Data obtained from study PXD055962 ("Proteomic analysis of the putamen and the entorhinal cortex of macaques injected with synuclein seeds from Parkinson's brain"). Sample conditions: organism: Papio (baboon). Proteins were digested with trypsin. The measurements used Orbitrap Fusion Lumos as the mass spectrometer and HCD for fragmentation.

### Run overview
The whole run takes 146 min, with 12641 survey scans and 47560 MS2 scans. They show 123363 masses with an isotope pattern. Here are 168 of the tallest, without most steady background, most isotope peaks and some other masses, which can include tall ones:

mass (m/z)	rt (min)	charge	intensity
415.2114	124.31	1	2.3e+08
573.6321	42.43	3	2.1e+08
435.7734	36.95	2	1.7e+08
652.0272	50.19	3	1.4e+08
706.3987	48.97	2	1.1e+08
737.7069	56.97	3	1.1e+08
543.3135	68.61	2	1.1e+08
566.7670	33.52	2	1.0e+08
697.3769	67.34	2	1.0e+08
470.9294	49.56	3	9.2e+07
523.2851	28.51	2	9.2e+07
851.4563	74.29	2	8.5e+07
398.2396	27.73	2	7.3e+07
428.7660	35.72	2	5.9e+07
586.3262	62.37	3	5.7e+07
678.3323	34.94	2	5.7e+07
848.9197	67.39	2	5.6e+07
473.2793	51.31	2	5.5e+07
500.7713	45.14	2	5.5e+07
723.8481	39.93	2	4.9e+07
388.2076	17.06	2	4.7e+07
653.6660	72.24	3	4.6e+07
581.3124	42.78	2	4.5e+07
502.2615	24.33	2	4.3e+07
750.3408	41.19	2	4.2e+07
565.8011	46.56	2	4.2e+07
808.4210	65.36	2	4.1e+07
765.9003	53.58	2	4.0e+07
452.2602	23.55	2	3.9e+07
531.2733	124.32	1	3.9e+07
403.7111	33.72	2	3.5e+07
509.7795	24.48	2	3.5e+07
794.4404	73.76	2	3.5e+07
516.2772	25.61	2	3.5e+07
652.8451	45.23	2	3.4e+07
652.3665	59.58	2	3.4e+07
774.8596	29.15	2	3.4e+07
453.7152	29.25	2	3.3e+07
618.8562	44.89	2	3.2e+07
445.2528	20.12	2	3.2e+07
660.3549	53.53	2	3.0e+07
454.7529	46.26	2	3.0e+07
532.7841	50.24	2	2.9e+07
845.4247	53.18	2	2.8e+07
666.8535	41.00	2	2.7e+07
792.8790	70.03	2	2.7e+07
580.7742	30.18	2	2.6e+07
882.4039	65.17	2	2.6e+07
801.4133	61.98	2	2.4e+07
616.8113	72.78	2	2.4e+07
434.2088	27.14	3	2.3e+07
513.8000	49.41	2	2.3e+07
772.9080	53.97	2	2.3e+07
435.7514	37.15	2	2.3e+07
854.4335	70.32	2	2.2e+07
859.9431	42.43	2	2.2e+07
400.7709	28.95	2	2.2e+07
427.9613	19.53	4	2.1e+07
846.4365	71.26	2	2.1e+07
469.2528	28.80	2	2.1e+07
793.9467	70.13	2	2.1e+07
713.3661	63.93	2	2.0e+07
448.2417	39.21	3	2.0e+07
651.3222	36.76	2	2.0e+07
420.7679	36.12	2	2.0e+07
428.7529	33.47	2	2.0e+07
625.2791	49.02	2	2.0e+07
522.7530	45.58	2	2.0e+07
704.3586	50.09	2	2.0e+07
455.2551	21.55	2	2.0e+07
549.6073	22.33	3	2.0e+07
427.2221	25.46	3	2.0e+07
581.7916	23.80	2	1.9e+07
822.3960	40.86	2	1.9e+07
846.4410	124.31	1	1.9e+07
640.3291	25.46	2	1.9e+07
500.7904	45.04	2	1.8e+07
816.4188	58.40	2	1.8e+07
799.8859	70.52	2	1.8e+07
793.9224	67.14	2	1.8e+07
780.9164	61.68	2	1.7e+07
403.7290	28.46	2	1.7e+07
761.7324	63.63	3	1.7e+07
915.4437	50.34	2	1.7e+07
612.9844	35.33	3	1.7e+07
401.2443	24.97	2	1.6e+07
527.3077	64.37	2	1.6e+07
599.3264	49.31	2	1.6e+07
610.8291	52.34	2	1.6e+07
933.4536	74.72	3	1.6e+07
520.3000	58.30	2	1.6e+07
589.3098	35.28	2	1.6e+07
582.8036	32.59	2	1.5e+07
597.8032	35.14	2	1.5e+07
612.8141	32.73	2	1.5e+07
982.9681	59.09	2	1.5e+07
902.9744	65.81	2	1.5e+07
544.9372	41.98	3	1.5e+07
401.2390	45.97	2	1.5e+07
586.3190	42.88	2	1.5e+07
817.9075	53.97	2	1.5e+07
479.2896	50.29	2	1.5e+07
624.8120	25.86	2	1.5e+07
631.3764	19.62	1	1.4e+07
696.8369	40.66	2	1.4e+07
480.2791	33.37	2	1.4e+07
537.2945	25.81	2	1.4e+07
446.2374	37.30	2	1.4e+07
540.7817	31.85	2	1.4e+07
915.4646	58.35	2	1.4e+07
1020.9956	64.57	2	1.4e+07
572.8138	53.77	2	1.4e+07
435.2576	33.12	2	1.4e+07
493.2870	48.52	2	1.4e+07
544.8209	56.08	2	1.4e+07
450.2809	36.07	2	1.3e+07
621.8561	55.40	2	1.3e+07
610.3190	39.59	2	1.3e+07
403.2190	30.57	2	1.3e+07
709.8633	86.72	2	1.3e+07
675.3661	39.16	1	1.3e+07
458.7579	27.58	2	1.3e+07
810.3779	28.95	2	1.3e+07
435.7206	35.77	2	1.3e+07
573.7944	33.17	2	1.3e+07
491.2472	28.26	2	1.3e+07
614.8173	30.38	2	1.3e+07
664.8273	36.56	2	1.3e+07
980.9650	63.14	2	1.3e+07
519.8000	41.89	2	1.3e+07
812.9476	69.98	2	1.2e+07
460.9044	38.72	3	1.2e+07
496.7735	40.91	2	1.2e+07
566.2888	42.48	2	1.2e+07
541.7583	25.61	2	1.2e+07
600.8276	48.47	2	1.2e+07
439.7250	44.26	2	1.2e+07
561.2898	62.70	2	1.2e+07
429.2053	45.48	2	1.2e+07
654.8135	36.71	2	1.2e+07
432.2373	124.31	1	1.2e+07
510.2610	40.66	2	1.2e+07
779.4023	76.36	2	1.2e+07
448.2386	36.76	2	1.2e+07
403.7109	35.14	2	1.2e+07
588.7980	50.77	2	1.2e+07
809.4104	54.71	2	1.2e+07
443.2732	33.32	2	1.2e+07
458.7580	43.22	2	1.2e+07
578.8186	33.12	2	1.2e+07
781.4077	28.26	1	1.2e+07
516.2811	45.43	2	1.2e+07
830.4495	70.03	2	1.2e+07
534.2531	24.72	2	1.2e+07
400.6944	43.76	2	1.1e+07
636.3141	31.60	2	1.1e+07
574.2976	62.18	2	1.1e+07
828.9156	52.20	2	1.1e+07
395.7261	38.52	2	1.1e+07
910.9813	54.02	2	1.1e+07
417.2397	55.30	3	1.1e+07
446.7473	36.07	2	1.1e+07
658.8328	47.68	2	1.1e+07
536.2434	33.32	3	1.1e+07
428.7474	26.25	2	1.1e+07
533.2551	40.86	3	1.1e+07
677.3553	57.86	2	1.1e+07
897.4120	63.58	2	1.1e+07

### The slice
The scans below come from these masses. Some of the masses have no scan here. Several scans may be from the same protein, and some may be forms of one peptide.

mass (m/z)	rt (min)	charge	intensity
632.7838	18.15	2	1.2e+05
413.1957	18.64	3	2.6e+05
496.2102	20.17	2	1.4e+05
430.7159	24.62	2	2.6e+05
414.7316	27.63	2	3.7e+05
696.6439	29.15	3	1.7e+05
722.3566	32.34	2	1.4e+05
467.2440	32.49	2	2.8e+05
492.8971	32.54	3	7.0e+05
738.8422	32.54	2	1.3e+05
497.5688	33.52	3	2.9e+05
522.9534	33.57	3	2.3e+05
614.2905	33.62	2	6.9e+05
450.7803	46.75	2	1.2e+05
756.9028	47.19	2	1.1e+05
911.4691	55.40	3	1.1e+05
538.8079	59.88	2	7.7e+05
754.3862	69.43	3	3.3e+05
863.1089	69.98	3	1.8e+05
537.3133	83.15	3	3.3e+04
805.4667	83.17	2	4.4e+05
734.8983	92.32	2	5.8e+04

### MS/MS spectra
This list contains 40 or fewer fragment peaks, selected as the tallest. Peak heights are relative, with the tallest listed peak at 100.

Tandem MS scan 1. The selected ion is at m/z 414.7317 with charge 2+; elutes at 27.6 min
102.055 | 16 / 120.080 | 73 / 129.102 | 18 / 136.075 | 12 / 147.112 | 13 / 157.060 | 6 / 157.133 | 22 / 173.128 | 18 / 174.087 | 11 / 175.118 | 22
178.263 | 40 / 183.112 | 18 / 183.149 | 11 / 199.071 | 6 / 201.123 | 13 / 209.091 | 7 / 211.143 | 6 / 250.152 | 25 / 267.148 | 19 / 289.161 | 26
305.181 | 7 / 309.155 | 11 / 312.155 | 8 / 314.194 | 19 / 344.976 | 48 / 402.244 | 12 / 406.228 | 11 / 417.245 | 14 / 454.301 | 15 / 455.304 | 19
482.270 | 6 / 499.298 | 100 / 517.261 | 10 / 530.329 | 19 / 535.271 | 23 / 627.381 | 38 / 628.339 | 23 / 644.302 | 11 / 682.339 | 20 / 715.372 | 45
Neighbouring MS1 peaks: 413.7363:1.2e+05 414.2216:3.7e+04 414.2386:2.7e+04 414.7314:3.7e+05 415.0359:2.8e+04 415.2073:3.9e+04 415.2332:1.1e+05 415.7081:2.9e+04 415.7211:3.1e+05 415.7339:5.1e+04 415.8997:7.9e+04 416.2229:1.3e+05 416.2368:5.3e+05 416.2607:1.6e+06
Peak assignments: 102.055 = E immonium, 173.128 = a2+, 175.118 = y1+, 183.112 = b2-H2O+, 201.123 = b2+, 250.152 = y5++, 289.161 = y3+, 312.155 = b3-H2O+, 402.244 = y4+, 482.270 = y5-NH3+, 499.298 = y5+, 628.339 = y6+, 715.372 = y7+
Call: LSEPLGGR
Probability correct: 0.99
Probably co-isolated: FFETSAK/2 at m/z 415.21, with 147.112 = y1+, 305.181 = y3+, 406.228 = y4+, 535.271 = y5+, 682.339 = y6+

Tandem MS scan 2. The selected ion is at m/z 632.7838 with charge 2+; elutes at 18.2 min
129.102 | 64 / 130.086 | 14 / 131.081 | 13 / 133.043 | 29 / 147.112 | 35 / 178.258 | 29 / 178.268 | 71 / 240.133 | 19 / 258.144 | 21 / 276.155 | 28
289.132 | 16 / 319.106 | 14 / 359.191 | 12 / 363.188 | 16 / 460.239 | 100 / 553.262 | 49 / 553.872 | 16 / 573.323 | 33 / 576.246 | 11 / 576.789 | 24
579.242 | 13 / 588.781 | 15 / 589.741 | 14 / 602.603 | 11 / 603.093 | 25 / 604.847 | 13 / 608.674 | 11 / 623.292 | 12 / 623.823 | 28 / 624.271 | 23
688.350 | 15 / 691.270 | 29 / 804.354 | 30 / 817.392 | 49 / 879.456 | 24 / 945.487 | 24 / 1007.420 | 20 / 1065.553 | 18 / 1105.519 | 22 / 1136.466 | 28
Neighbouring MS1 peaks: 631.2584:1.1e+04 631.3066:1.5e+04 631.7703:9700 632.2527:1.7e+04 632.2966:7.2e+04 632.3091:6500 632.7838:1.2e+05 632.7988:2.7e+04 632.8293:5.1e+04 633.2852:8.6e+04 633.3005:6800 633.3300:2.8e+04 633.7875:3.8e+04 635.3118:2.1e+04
Peak assignments: 129.102 = y1-H2O+, 130.086 = y1-NH3+, 133.043 = C(cam) immonium, 147.112 = y1+, 240.133 = b2-H2O+, 258.144 = b2+, 276.155 = y2+, 579.242 = y4+, 624.271 = p-NH3++, 1007.420 = y7+, 1136.466 = y8+
Call: KENQWC[Carbamidomethyl]E[Methyl]EK
Probability correct: 0.85

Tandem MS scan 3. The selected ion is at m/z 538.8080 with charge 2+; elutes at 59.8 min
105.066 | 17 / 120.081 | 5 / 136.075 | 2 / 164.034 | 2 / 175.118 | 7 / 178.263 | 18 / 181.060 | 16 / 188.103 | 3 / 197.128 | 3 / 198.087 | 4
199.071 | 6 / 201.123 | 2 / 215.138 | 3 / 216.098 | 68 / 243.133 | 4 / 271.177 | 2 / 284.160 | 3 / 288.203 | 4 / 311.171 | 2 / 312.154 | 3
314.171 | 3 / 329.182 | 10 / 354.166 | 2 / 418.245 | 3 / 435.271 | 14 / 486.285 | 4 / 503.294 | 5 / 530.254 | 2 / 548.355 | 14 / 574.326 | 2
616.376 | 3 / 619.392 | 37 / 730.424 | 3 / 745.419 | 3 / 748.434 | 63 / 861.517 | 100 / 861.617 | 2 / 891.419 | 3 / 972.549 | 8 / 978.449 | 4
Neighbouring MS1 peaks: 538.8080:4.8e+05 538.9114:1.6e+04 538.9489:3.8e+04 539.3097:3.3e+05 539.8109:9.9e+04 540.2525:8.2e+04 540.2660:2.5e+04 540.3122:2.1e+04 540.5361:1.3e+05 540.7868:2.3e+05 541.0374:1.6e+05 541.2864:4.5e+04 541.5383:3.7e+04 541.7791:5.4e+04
Peak assignments: 120.081 = F immonium, 175.118 = y1+, 188.103 = a2+, 198.087 = b2-H2O+, 199.071 = b2-NH3+, 215.138 = int LE-CO, 216.098 = b2+, 243.133 = int LE, 271.177 = y2-NH3+, 288.203 = y2+, 311.171 = b3-H2O+, 312.154 = b3-NH3+, 314.171 = int LEA, 329.182 = b3+, 418.245 = y3-NH3+, 435.271 = y3+, 486.285 = y8-H2O++, 548.355 = y4+, 619.392 = y5+, 730.424 = y6-H2O+, 748.434 = y6+, 861.517 = y7+, 972.549 = y8-NH3+
Call: SQLEAIFLR
Probability correct: 0.99

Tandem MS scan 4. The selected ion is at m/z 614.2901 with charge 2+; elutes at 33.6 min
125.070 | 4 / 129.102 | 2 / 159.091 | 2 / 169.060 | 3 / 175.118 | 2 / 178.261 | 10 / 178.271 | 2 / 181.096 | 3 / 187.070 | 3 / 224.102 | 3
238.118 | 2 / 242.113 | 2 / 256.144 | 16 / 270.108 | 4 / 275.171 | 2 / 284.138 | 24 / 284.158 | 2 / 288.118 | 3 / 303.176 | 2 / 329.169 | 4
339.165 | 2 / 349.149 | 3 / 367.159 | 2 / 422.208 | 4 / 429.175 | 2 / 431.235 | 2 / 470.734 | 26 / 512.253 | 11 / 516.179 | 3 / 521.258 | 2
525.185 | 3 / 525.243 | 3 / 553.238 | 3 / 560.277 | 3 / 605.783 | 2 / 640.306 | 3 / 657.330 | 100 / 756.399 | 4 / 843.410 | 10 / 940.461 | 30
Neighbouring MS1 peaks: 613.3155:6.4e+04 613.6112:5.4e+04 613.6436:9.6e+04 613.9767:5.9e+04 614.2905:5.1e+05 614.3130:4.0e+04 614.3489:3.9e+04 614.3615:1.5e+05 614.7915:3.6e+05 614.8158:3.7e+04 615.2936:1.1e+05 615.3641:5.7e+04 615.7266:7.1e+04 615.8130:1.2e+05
Peak assignments: 159.091 = W immonium, 169.060 = b2-H2O+, 175.118 = y1+, 187.070 = b2+, 256.144 = int PW-CO, 270.108 = b3-H2O+, 284.138 = int PW, 288.118 = b3+, 303.176 = y2+, 329.169 = y5++, 367.159 = b4-H2O+, 422.208 = y6++, 431.235 = y3+, 470.734 = y7++, 512.253 = y8-H2O++, 521.258 = y8++, 553.238 = b5-H2O+, 560.277 = y4+, 640.306 = y5-NH3+, 657.330 = y5+, 843.410 = y6+, 940.461 = y7+
Call: EGTPWPEQQR
Probability correct: 0.99

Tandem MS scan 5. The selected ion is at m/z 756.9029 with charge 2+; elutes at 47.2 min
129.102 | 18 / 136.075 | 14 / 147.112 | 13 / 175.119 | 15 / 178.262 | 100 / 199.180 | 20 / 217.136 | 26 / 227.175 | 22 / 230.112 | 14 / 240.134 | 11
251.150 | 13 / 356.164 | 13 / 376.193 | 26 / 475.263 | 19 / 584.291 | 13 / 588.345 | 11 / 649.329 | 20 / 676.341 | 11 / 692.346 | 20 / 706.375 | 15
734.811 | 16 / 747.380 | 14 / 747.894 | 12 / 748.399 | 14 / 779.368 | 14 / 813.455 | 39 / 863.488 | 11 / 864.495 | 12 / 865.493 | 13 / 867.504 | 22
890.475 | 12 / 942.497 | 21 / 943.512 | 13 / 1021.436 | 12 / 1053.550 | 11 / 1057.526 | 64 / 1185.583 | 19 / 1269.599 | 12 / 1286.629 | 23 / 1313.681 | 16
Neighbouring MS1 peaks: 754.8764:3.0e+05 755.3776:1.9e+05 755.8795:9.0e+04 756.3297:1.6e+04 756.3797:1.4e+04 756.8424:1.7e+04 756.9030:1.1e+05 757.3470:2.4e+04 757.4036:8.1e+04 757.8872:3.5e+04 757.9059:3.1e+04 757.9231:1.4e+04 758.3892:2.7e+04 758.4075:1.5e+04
Peak assignments: 175.119 = y1+, 199.180 = a2+, 227.175 = b2+, 230.112 = int TQ, 376.193 = y4+, 475.263 = y5+, 584.291 = y12-H2O++, 588.345 = y6+, 747.894 = p-H2O++, 748.399 = p-H2O++ 13C, 813.455 = y9+, 942.497 = y10+, 1057.526 = y11+, 1185.583 = y12+, 1269.599 = y13-NH3+, 1286.629 = y13+
Call: LLTQDEGPALVSGGR
Probability correct: 0.99

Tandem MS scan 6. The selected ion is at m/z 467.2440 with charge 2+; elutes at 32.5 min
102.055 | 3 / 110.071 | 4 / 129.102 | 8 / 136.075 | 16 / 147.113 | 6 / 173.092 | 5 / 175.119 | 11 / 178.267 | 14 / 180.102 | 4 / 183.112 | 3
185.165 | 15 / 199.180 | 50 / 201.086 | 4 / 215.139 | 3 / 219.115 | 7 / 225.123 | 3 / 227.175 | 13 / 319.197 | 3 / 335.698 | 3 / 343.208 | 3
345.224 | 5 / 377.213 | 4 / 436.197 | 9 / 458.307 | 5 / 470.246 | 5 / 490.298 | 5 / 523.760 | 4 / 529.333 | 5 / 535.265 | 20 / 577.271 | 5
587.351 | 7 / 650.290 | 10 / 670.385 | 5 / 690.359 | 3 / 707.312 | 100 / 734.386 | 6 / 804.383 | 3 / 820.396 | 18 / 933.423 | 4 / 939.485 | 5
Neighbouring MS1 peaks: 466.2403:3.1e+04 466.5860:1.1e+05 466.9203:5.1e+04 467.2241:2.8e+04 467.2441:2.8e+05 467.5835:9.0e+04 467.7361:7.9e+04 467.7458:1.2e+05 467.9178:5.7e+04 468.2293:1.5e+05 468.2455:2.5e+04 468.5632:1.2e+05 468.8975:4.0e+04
Peak assignments: 175.119 = y1+, 199.180 = a2+, 227.175 = b2+, 436.197 = y3+, 535.265 = y4+, 650.290 = y5+, 707.312 = y6+, 820.396 = y7+
Call: LLGDVSC[Propionamide]R
Probability correct: 0.75

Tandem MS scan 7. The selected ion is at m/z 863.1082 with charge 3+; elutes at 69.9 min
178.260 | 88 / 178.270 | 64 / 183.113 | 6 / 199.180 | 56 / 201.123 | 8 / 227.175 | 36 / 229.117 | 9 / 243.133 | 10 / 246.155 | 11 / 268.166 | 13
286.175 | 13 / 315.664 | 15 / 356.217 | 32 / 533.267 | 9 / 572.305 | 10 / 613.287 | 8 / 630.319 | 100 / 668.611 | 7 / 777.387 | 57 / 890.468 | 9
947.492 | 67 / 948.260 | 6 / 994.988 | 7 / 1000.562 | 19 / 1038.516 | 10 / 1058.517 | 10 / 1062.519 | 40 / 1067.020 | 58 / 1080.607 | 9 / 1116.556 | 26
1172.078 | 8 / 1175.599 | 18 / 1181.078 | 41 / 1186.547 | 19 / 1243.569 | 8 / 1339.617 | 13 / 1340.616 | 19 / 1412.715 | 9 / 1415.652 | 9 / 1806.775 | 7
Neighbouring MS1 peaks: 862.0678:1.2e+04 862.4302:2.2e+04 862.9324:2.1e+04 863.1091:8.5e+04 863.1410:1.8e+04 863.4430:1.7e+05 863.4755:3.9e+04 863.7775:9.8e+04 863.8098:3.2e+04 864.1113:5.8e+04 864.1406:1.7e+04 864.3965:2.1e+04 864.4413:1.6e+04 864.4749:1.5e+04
Peak assignments: 199.180 = a2+, 201.123 = int EV-CO, 227.175 = b2+, 229.117 = int EV, 243.133 = int LE, 246.155 = y2+, 315.664 = y6++, 356.217 = b3+, 533.267 = y5+, 613.287 = y6-NH3+, 630.319 = y6+, 777.387 = y7+, 890.468 = y8+, 947.492 = y9+, 994.988 = y18++, 1038.516 = y19++, 1058.517 = y20-NH3++, 1062.519 = y10+, 1067.020 = y20++, 1080.607 = b10+, 1116.556 = y21++, 1172.078 = y22-H2O++, 1175.599 = y11+, 1181.078 = y22++, 1412.715 = b13+
Call: LLEVGSERPVSC[Propionamide]ALDGLFPASEAR
Probability correct: 0.70

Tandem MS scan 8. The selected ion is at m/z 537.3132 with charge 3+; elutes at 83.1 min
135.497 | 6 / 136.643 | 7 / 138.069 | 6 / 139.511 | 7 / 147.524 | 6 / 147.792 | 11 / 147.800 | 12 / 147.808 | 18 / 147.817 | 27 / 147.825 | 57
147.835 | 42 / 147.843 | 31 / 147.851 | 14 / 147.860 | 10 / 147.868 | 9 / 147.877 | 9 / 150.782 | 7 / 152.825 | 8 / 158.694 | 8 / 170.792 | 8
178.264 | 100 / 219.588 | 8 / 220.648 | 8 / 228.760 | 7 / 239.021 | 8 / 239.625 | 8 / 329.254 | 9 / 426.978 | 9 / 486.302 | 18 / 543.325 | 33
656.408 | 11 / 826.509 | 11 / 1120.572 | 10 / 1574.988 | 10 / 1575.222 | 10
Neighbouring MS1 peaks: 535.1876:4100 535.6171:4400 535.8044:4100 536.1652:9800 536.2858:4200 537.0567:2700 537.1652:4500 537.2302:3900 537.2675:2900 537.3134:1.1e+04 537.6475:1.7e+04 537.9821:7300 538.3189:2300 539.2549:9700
Peak assignments: 486.302 = y4+, 543.325 = y5+, 656.408 = y6+, 826.509 = y8+
Call: SDGGAVLALGLLGPITR
Probability correct: 0.90

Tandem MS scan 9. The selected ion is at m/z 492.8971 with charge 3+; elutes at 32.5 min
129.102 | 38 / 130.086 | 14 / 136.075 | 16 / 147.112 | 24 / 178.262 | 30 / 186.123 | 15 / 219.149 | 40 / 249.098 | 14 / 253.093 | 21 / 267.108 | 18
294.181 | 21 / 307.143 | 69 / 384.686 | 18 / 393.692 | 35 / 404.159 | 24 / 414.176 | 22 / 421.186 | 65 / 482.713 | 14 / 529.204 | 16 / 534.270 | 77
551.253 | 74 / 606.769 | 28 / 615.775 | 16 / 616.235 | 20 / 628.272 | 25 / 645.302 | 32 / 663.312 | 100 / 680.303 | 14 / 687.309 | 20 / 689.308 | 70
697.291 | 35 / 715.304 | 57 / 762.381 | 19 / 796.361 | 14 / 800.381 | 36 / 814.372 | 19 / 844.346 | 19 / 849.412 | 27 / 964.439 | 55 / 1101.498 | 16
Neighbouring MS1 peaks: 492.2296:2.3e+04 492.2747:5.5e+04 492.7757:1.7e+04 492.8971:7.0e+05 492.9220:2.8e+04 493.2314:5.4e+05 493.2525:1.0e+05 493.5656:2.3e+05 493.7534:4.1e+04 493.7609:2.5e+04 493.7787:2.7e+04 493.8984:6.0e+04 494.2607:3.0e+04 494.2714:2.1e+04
Peak assignments: 129.102 = y1-H2O+, 130.086 = y1-NH3+, 147.112 = y1+, 219.149 = a2+, 249.098 = int EH-H2O, 253.093 = int HD, 267.108 = int EH, 307.143 = y2+, 404.159 = y3-NH3+, 414.176 = int FEH, 421.186 = y3+, 529.204 = int FEHD, 534.270 = y4+, 551.253 = y9++, 606.769 = y10-H2O++, 615.775 = y10++, 628.272 = b5+, 645.302 = y5-H2O+, 663.312 = y5+, 680.303 = y11-H2O++, 687.309 = a6+, 689.308 = y11++, 697.291 = b6-H2O+, 715.304 = b6+, 762.381 = y6+, 796.361 = b7-H2O+, 814.372 = b7+, 849.412 = y7+, 964.439 = y8+, 1101.498 = y9+
Call: VFEHDSVELNC[Carbamidomethyl]K
Probability correct: 0.99

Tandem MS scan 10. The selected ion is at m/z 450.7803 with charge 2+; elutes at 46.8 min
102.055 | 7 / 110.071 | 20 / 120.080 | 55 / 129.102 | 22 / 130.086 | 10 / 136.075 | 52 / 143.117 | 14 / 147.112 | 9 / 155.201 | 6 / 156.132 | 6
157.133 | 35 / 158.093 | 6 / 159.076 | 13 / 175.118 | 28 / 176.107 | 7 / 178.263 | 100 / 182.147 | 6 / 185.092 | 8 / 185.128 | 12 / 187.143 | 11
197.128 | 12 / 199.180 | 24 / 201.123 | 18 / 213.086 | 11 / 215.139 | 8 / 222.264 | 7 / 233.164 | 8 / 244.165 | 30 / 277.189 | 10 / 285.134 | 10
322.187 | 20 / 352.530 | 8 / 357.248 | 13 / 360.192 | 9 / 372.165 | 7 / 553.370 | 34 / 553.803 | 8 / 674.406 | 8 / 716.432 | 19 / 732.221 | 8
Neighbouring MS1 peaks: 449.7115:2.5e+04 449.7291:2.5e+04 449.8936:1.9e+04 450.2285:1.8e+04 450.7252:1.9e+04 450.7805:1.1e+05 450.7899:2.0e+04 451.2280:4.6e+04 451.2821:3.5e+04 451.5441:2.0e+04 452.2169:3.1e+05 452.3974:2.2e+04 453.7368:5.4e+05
Peak assignments: 129.102 = y1-H2O+, 130.086 = y1-NH3+, 136.075 = Y immonium, 147.112 = y1+, 157.133 = a2+, 185.128 = b2+, 244.165 = y2+, 277.189 = y5++, 357.248 = y3+, 360.192 = int YPV, 553.370 = y5+, 716.432 = y6+
Call: ALYPVIPK
Probability correct: 0.99

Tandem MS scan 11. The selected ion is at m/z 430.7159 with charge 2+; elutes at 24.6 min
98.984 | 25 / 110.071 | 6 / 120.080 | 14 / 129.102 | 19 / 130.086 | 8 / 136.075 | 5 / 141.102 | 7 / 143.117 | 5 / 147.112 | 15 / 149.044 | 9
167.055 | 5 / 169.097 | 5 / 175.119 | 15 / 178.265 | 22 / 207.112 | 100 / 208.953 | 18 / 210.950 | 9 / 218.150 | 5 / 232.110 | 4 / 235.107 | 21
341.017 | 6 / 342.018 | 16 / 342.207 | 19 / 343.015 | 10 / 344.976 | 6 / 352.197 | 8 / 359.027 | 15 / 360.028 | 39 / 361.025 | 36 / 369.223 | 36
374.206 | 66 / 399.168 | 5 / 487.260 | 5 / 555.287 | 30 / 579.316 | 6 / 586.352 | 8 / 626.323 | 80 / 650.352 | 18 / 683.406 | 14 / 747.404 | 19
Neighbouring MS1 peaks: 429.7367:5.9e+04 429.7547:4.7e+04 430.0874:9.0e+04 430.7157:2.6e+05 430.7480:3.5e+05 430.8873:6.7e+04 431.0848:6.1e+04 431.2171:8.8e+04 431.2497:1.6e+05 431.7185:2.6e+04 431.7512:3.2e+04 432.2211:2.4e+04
Peak assignments: 120.080 = F immonium, 175.119 = y1+, 207.112 = a2+, 235.107 = b2+, 352.197 = y3-NH3+, 369.223 = y3+, 555.287 = y5+, 626.323 = y6+
Call: SFAGEPPR
Probability correct: 0.99

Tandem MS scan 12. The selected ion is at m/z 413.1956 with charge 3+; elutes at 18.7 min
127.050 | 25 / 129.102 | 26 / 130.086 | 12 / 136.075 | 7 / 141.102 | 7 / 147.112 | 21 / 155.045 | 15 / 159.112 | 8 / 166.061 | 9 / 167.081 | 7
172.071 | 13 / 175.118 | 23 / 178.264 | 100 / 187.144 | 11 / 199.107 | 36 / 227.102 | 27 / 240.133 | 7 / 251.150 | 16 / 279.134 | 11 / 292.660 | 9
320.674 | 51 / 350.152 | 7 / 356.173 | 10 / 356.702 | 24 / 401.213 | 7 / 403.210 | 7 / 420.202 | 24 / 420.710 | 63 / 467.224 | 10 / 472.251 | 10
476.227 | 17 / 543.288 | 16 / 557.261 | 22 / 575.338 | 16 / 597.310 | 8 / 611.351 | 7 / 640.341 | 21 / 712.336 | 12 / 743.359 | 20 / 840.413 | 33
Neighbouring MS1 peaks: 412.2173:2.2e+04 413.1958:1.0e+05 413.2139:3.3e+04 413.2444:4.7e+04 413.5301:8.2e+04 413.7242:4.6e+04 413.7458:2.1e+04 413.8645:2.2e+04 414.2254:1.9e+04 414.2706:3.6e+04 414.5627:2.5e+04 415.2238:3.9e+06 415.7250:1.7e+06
Peak assignments: 155.045 = b2-NH3+, 172.071 = b2+, 175.118 = y1+, 279.134 = y4++, 356.173 = y9+++, 420.202 = y3+, 420.710 = y7++, 476.227 = y8-H2O++, 557.261 = y4+, 743.359 = y6+, 840.413 = y7+
Call: GNPEPSVHC[Propionamide]AR
Probability correct: 0.75

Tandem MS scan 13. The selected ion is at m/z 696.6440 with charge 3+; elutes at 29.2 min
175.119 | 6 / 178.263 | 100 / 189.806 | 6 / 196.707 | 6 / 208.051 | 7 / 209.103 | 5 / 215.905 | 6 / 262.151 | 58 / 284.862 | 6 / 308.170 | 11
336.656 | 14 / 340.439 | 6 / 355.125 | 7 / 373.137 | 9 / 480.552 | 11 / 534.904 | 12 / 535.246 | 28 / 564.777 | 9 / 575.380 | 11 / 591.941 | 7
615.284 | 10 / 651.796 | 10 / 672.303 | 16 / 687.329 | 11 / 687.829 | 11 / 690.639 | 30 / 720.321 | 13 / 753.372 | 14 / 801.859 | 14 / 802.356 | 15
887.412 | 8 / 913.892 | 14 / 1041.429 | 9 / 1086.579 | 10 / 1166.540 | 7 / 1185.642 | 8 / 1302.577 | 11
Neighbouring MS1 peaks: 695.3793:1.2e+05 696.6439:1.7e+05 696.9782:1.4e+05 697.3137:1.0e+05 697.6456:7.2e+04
Peak assignments: 175.119 = y1+, 209.103 = int AH, 262.151 = y2+, 336.656 = y6++, 355.125 = b4-H2O+, 373.137 = b4+, 535.246 = y5+, 564.777 = y11++, 615.284 = y17+++, 651.796 = y12++, 672.303 = y6+, 690.639 = p-H2O+++, 720.321 = y13++, 801.859 = y14++, 802.356 = y14++ 13C, 913.892 = b17++, 1302.577 = y12+
Call: EDAGIYHC[Propionamide]VATNAHGTDSR
Probability correct: 0.85

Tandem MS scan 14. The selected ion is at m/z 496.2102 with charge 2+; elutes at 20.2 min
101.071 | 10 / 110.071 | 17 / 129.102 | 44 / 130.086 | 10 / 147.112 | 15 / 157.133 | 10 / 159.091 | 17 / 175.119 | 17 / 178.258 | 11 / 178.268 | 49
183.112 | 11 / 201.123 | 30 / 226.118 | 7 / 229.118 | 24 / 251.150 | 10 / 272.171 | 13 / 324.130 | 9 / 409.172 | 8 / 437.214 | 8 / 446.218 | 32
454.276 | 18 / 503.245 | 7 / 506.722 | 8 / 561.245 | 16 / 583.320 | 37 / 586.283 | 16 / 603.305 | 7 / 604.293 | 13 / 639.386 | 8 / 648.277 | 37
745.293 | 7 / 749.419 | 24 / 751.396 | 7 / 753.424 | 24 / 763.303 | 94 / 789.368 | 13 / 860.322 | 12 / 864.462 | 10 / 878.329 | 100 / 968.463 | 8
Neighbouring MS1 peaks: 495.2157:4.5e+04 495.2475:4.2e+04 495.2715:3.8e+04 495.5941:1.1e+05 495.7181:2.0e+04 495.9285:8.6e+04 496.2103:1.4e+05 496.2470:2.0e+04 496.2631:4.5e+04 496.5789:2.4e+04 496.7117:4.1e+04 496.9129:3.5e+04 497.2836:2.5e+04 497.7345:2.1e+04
Peak assignments: 175.119 = y1+, 201.123 = a2+, 229.118 = b2+, 272.171 = y2+, 446.218 = y3+, 561.245 = y4+, 648.277 = y5+, 745.293 = y6-H2O+, 763.303 = y6+, 860.322 = y7-H2O+, 878.329 = y7+
Call: LDDSDC[Propionamide]PR
Probability correct: 0.90

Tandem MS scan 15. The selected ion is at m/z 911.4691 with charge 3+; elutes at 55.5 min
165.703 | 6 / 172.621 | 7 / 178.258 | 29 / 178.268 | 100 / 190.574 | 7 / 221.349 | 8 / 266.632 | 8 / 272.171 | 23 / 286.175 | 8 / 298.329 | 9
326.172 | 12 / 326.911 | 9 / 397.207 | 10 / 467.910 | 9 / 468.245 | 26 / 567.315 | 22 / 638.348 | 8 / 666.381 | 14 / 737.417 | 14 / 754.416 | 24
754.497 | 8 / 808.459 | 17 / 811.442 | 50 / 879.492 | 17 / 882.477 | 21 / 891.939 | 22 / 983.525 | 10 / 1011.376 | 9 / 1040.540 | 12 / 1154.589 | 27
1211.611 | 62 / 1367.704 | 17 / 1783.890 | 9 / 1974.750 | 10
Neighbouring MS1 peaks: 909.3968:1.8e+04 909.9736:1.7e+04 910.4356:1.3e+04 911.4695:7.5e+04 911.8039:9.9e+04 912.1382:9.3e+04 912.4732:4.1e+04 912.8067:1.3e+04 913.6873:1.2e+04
Peak assignments: 272.171 = y2+, 326.172 = b3+, 397.207 = b4+, 468.245 = b5+, 567.315 = b6+, 666.381 = b7+, 737.417 = b8+, 754.416 = y8+, 808.459 = b9+, 811.442 = y9+, 879.492 = b10+, 882.477 = y10+, 891.939 = y22++, 983.525 = y11+, 1040.540 = y12+, 1154.589 = y14+, 1211.611 = y15+, 1367.704 = y17+
Call: PVEAAVVAAAAPSSGSGVGGGGTAGPGTGGLPR
Probability correct: 0.99

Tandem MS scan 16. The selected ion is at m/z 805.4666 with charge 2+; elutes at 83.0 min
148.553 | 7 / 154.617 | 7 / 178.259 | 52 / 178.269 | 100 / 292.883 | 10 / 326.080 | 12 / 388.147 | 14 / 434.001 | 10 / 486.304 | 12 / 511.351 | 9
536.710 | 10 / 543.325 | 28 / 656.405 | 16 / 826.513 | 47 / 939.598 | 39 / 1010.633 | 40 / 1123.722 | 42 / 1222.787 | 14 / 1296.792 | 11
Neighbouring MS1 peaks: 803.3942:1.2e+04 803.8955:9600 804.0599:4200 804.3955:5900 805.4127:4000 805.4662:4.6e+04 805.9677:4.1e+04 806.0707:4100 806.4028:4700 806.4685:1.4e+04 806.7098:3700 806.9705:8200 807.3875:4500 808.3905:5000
Same neutral mass as scan 8, at another charge and at about the same time. Shared peaks include scan 8's y4+, y5+, y6+ and y8+.
Peak assignments: 388.147 = b5+, 486.304 = y4+, 543.325 = y5+, 656.405 = y6+, 826.513 = y8+, 939.598 = y9+, 1010.633 = y10+, 1123.722 = y11+, 1222.787 = y12+
Call: SDGGAVLALGLLGPITR
Probability correct: 0.99

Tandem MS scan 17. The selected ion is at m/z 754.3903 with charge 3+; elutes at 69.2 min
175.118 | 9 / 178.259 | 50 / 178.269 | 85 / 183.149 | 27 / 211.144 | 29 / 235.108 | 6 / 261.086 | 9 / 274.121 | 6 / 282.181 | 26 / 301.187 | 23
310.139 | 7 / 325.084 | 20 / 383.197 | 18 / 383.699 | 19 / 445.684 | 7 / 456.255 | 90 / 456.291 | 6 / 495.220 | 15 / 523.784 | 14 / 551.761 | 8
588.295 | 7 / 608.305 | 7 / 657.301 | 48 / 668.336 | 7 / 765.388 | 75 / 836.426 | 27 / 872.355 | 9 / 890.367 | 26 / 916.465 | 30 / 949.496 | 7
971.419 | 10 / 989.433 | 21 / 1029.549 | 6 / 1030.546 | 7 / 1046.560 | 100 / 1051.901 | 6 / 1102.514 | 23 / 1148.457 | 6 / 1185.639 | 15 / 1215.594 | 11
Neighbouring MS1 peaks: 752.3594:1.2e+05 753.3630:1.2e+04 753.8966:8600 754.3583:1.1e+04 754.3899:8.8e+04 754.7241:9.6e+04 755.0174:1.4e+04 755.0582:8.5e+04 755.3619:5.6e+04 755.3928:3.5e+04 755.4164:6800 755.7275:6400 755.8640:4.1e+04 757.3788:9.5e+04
Peak assignments: 175.118 = y1+, 183.149 = int LP-CO, 211.144 = int LP, 274.121 = b2+, 282.181 = int PLA, 310.139 = int PPD, 383.197 = y7++, 456.255 = y4+, 523.784 = y10++, 668.336 = y6+, 765.388 = y7+, 836.426 = y8+, 872.355 = b10-H2O+, 890.367 = b10+, 971.419 = b11-H2O+, 989.433 = b11+, 1046.560 = y10+, 1102.514 = b12+, 1215.594 = b13+
Call: C[Propionamide]VGSGGATEGVLLPLAPPDPSPR
Probability correct: 0.70

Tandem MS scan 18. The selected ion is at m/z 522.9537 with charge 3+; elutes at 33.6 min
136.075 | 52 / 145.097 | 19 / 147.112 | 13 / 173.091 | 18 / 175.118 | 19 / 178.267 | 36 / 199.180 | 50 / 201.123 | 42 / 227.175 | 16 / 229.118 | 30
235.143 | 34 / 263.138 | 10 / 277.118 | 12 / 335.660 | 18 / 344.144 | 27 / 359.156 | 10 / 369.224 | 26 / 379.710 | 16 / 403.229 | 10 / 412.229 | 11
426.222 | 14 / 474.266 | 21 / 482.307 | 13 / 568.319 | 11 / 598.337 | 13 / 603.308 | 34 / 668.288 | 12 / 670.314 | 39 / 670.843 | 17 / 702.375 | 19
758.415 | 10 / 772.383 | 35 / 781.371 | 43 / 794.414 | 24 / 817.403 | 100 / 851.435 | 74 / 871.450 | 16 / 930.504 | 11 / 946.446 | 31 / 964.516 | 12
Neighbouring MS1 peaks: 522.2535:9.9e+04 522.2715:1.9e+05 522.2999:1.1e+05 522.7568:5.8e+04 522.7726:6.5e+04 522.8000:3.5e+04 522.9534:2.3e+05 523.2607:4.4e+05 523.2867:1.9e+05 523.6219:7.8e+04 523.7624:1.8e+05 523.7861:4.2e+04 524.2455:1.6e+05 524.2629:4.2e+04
Peak assignments: 147.112 = y1+, 199.180 = a2+, 227.175 = b2+, 412.229 = y3+, 426.222 = y8++, 568.319 = y5+, 670.843 = y13++, 794.414 = y7+, 851.435 = y8+, 964.516 = y9+
Call: ILSTSTIGPEGVHQK
Probability correct: 0.99
Probably co-isolated: VEDVEALDR/2 at m/z 523.26, with 175.118 = y1+, 229.118 = b2+, 344.144 = b3+, 403.229 = y3+, 474.266 = y4+, 603.308 = y5+, 702.375 = y6+, 817.403 = y7+, 946.446 = y8+

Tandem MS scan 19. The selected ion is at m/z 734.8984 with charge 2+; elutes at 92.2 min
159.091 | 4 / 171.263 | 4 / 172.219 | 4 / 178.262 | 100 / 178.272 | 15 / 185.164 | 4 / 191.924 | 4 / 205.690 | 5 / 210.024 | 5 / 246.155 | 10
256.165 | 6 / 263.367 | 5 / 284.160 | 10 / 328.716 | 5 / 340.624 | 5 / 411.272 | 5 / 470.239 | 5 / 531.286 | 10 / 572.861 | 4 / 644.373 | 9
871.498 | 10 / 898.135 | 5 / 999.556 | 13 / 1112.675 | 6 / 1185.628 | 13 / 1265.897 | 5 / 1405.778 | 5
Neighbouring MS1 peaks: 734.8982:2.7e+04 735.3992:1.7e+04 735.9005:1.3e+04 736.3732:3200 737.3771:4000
Peak assignments: 159.091 = W immonium, 531.286 = y5+, 644.373 = y6+, 871.498 = y8+
Call: ADKPWARLTPADK
Probability correct: 0.90

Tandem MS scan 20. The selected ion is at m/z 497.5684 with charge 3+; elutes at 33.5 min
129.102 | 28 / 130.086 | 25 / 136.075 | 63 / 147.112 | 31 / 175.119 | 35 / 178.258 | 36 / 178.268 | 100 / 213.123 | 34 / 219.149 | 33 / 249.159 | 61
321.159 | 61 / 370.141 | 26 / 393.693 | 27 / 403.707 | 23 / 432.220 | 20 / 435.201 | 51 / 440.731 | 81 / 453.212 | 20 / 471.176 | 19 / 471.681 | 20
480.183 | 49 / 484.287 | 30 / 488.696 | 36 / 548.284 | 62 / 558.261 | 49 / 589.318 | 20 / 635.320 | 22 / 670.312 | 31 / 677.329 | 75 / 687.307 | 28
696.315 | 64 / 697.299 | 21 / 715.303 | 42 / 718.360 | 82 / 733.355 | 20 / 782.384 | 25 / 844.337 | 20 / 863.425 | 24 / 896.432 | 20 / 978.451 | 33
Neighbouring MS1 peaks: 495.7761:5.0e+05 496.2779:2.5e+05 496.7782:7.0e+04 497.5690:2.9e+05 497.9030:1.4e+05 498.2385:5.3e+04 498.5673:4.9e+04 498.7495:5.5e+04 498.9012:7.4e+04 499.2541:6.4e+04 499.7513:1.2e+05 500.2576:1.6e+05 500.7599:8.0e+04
Against scan 9, this peptide measures about 14.01 Da heavier. Shared peaks include that scan's b6+ and y1+. Moved by the same mass: that scan's y2+ to 321.159, y3+ to 435.201, y4+ to 548.284, y5+ to 677.329, y7+ to 863.425.
Peak assignments: 129.102 = y1-H2O+, 130.086 = y1-NH3+, 147.112 = y1+, 219.149 = a2+, 321.159 = y2+, 432.220 = y7++, 435.201 = y3+, 548.284 = y4+, 558.261 = y9++, 677.329 = y5+, 687.307 = y11-H2O++, 696.315 = y11++, 697.299 = b6-H2O+, 715.303 = b6+, 863.425 = y7+, 978.451 = y8+
Call: VFEHDSVELNC[Propionamide]K
Probability correct: 0.90

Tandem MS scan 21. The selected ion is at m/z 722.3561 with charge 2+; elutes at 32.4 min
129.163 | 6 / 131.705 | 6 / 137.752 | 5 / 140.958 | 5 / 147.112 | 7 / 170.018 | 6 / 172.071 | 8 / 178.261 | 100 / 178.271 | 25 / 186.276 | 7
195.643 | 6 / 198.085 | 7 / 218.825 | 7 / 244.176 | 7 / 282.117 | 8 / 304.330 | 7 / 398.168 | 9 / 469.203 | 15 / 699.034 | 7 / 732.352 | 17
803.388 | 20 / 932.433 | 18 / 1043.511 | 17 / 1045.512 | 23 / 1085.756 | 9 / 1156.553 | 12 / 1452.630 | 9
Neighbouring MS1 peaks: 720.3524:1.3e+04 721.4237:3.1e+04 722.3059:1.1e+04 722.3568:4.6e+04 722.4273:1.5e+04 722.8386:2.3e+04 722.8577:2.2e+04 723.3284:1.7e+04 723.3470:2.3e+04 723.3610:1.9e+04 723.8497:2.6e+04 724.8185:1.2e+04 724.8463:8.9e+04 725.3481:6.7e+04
Peak assignments: 147.112 = y1+, 172.071 = b2+, 732.352 = y7+, 803.388 = y8+, 932.433 = y9+, 1045.512 = y10+, 1156.553 = y11-NH3+
Call: GNVQLEAGEDVGQK
Probability correct: 0.90

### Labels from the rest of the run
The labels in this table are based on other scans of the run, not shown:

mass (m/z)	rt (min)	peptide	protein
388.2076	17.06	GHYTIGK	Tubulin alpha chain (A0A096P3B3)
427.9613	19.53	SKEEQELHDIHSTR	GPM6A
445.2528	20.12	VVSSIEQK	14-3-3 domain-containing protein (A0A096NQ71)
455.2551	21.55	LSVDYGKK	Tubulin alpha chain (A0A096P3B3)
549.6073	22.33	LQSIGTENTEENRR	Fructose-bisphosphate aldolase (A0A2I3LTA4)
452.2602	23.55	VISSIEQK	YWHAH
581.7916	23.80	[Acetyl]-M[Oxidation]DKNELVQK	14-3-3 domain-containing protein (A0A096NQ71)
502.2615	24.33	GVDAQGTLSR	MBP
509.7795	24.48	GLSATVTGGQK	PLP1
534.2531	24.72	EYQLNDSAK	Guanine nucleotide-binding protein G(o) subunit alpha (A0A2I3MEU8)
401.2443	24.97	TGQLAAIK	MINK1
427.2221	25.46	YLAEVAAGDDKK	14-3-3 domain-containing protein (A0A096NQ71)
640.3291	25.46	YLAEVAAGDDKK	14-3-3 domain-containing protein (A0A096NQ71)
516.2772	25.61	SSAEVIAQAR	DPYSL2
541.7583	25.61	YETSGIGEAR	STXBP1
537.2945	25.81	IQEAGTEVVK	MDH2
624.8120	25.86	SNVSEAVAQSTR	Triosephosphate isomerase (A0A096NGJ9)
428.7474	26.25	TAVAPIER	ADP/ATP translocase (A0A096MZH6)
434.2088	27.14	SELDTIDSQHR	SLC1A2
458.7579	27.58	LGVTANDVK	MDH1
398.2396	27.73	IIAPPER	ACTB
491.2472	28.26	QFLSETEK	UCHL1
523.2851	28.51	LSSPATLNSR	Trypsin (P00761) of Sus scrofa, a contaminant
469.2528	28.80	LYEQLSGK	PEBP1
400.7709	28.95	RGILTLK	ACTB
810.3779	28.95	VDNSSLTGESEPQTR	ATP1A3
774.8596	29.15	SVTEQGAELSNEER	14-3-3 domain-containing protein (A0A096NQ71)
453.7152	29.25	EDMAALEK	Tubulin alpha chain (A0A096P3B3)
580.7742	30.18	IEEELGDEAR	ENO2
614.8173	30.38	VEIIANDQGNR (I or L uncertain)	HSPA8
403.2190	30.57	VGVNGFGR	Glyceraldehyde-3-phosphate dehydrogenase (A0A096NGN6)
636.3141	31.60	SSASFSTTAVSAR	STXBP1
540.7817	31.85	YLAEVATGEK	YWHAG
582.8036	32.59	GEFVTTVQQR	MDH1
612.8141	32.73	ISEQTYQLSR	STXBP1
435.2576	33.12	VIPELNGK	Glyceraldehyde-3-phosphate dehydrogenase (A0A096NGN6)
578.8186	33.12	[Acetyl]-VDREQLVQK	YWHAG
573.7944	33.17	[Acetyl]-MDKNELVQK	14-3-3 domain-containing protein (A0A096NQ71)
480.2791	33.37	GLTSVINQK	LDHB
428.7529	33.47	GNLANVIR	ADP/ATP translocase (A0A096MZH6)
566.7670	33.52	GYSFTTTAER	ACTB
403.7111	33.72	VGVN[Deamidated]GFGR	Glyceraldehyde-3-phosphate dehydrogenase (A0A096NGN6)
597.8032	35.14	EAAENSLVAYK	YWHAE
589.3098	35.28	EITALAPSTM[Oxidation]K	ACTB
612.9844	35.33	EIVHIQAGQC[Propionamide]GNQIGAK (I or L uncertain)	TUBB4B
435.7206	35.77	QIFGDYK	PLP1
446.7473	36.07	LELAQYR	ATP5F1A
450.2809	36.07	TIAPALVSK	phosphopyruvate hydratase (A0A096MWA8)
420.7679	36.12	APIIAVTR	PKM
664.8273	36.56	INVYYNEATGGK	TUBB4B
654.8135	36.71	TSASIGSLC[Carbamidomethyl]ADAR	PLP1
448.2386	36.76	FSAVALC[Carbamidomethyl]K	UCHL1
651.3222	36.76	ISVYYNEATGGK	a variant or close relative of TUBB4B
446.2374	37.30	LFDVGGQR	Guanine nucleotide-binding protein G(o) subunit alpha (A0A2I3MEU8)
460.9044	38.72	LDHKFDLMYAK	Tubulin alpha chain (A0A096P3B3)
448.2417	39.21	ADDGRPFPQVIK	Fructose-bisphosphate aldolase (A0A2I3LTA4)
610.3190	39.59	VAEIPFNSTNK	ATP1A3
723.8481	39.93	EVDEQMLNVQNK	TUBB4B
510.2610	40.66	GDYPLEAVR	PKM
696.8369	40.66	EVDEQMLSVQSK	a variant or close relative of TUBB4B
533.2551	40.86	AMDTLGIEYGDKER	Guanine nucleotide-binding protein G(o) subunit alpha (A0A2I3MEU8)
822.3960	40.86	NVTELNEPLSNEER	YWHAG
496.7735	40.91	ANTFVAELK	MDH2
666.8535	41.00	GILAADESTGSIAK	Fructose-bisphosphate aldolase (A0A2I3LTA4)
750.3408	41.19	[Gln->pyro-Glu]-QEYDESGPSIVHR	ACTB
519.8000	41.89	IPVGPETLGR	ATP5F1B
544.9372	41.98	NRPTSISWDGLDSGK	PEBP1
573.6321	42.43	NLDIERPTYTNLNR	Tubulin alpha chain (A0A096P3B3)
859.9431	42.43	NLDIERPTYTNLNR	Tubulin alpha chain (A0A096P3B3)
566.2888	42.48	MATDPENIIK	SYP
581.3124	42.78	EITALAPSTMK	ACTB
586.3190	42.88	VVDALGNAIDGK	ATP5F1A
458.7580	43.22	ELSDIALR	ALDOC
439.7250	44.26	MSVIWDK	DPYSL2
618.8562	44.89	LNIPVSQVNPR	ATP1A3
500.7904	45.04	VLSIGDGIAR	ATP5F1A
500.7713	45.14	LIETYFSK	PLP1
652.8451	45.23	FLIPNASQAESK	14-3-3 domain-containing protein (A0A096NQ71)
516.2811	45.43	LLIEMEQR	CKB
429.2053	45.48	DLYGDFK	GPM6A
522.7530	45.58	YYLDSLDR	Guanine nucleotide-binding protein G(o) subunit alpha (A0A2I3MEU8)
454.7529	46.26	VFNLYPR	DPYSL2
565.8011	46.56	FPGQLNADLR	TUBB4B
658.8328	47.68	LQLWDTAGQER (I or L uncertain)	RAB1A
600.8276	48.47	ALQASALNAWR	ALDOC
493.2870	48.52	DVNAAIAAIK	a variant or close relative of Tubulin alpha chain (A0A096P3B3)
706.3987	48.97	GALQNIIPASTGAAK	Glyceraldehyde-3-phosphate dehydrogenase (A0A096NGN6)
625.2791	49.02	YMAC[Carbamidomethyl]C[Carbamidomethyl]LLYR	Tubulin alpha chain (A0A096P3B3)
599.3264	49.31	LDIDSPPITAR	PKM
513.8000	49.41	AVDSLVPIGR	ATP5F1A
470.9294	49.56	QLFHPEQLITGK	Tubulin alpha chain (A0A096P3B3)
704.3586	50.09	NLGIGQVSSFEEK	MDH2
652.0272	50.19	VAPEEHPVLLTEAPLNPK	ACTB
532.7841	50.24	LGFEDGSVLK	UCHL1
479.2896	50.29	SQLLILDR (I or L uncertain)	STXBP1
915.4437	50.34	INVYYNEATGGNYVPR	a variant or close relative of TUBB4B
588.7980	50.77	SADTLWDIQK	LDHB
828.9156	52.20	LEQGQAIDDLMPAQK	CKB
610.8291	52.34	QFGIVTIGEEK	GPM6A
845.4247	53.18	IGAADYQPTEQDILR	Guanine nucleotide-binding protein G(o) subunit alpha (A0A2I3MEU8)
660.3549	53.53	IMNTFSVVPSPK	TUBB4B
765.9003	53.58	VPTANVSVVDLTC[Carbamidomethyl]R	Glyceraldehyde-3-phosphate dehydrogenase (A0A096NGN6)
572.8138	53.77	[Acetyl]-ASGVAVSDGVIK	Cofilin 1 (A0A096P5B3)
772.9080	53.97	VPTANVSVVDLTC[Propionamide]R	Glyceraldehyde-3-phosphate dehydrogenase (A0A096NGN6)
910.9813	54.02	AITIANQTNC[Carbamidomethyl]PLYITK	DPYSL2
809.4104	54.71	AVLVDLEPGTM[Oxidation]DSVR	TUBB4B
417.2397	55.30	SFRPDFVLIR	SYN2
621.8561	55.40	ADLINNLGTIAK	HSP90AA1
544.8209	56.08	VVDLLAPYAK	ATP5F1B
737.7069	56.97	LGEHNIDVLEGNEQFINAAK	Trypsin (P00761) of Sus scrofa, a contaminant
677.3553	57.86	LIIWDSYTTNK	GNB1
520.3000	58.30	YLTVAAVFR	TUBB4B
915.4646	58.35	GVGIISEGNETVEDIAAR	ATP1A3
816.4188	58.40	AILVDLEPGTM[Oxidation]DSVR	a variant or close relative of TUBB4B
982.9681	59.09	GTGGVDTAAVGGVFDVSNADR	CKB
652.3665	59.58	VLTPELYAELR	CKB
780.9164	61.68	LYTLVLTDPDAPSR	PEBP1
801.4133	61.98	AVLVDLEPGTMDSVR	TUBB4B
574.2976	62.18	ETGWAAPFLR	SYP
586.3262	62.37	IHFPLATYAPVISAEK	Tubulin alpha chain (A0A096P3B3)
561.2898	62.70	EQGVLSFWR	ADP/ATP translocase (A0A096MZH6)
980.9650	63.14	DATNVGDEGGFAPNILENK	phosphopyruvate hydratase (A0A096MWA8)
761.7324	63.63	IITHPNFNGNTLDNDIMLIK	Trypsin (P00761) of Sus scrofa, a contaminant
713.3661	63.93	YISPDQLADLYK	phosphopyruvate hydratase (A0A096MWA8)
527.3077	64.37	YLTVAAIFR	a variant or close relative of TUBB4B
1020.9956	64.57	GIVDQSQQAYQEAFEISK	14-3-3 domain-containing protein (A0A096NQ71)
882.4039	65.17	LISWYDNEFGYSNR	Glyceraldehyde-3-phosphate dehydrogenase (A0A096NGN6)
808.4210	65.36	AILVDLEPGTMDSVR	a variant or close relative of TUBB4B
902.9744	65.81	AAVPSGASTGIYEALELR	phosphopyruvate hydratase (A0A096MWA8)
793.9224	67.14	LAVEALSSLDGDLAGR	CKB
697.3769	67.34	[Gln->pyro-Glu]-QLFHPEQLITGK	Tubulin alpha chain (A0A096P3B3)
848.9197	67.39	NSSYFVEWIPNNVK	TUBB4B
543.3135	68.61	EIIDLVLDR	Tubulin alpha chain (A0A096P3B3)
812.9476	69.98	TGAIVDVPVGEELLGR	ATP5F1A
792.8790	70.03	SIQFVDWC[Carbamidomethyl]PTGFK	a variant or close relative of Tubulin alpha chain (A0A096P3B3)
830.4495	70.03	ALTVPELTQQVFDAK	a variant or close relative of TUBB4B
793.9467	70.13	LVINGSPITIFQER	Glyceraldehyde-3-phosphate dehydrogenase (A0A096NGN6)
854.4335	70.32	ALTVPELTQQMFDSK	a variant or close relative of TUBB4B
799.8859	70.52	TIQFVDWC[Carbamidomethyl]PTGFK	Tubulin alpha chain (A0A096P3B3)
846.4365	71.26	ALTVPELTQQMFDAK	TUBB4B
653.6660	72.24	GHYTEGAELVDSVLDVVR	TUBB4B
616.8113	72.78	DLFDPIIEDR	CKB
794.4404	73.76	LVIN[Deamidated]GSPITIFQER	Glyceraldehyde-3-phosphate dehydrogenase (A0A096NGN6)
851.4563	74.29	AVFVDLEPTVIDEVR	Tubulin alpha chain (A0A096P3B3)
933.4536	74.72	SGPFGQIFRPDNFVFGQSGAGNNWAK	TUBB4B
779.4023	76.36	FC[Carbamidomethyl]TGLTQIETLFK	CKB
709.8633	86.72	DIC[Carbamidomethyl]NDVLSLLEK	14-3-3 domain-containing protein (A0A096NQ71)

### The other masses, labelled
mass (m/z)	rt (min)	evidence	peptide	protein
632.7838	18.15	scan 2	KENQWC[Carbamidomethyl]E[Methyl]EK	SKP1
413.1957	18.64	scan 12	GNPEPSVHC[Propionamide]AR (uncertain)	ICAM5, if the peptide is right
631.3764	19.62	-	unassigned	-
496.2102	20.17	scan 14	LDDSDC[Propionamide]PR	ICAM5
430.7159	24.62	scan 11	SFAGEPPR	ICAM5
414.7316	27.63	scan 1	LSEPLGGR	NIT1
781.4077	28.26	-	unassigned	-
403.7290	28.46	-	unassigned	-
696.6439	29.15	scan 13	EDAGIYHC[Propionamide]VATNAHGTDSR	ICAM5
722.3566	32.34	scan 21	GNVQLEAGEDVGQK	ITPKA
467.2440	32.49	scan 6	LLGDVSC[Propionamide]R (uncertain)	GPR37L1, if the peptide is right
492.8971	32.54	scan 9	VFEHDSVELNC[Carbamidomethyl]K	ESD
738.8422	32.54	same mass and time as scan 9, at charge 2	VFEHDSVELNC[Carbamidomethyl]K	ESD
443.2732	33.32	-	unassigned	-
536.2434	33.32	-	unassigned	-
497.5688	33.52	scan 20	VFEHDSVELNC[Propionamide]K	ESD
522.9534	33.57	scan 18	ILSTSTIGPEGVHQK	PALM2AKAP2
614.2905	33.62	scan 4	EGTPWPEQQR	ICAM5
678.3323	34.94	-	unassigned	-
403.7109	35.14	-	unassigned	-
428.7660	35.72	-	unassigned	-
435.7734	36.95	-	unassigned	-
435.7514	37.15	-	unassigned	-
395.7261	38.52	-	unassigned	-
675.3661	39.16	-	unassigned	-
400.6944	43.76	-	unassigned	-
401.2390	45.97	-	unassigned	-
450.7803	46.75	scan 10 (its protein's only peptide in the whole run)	ALYPVIPK	Polyribonucleotide nucleotidyltransferase 1, mitochondrial (A0A096N8A0) (rests on one peptide)
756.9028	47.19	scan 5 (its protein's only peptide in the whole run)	LLTQDEGPALVSGGR	IBA57 (rests on one peptide)
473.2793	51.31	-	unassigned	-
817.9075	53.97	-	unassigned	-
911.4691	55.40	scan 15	PVEAAVVAAAAPSSGSGVGGGGTAGPGTGGLPR	Mitochondrial import receptor subunit TOM70 (A0A096MTQ6)
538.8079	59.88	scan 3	SQLEAIFLR	PLD3
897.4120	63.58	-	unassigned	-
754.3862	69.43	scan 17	C[Propionamide]VGSGGATEGVLLPLAPPDPSPR (uncertain)	ICAM5, if the peptide is right
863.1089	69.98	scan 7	LLEVGSERPVSC[Propionamide]ALDGLFPASEAR (uncertain)	ICAM5, if the peptide is right
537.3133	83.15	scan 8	SDGGAVLALGLLGPITR	ICAM5
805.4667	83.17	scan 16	SDGGAVLALGLLGPITR	ICAM5
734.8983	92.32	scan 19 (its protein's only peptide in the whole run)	ADKPWARLTPADK	PHACTR2 (rests on one peptide)
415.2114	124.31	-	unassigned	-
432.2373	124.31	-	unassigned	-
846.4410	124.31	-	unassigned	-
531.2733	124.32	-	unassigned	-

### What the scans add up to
- Scans 4, 8, 11, 13, 14 and 16: 5 peptides of Intercellular adhesion molecule 5 (ICAM5, A0A0A0MUU6, Papio anubis). These scans cover residues 168-175, 410-417, 446-462, 705-714 and 718-736 of its 924 residues. Scans 7, 12 and 17 may belong here too.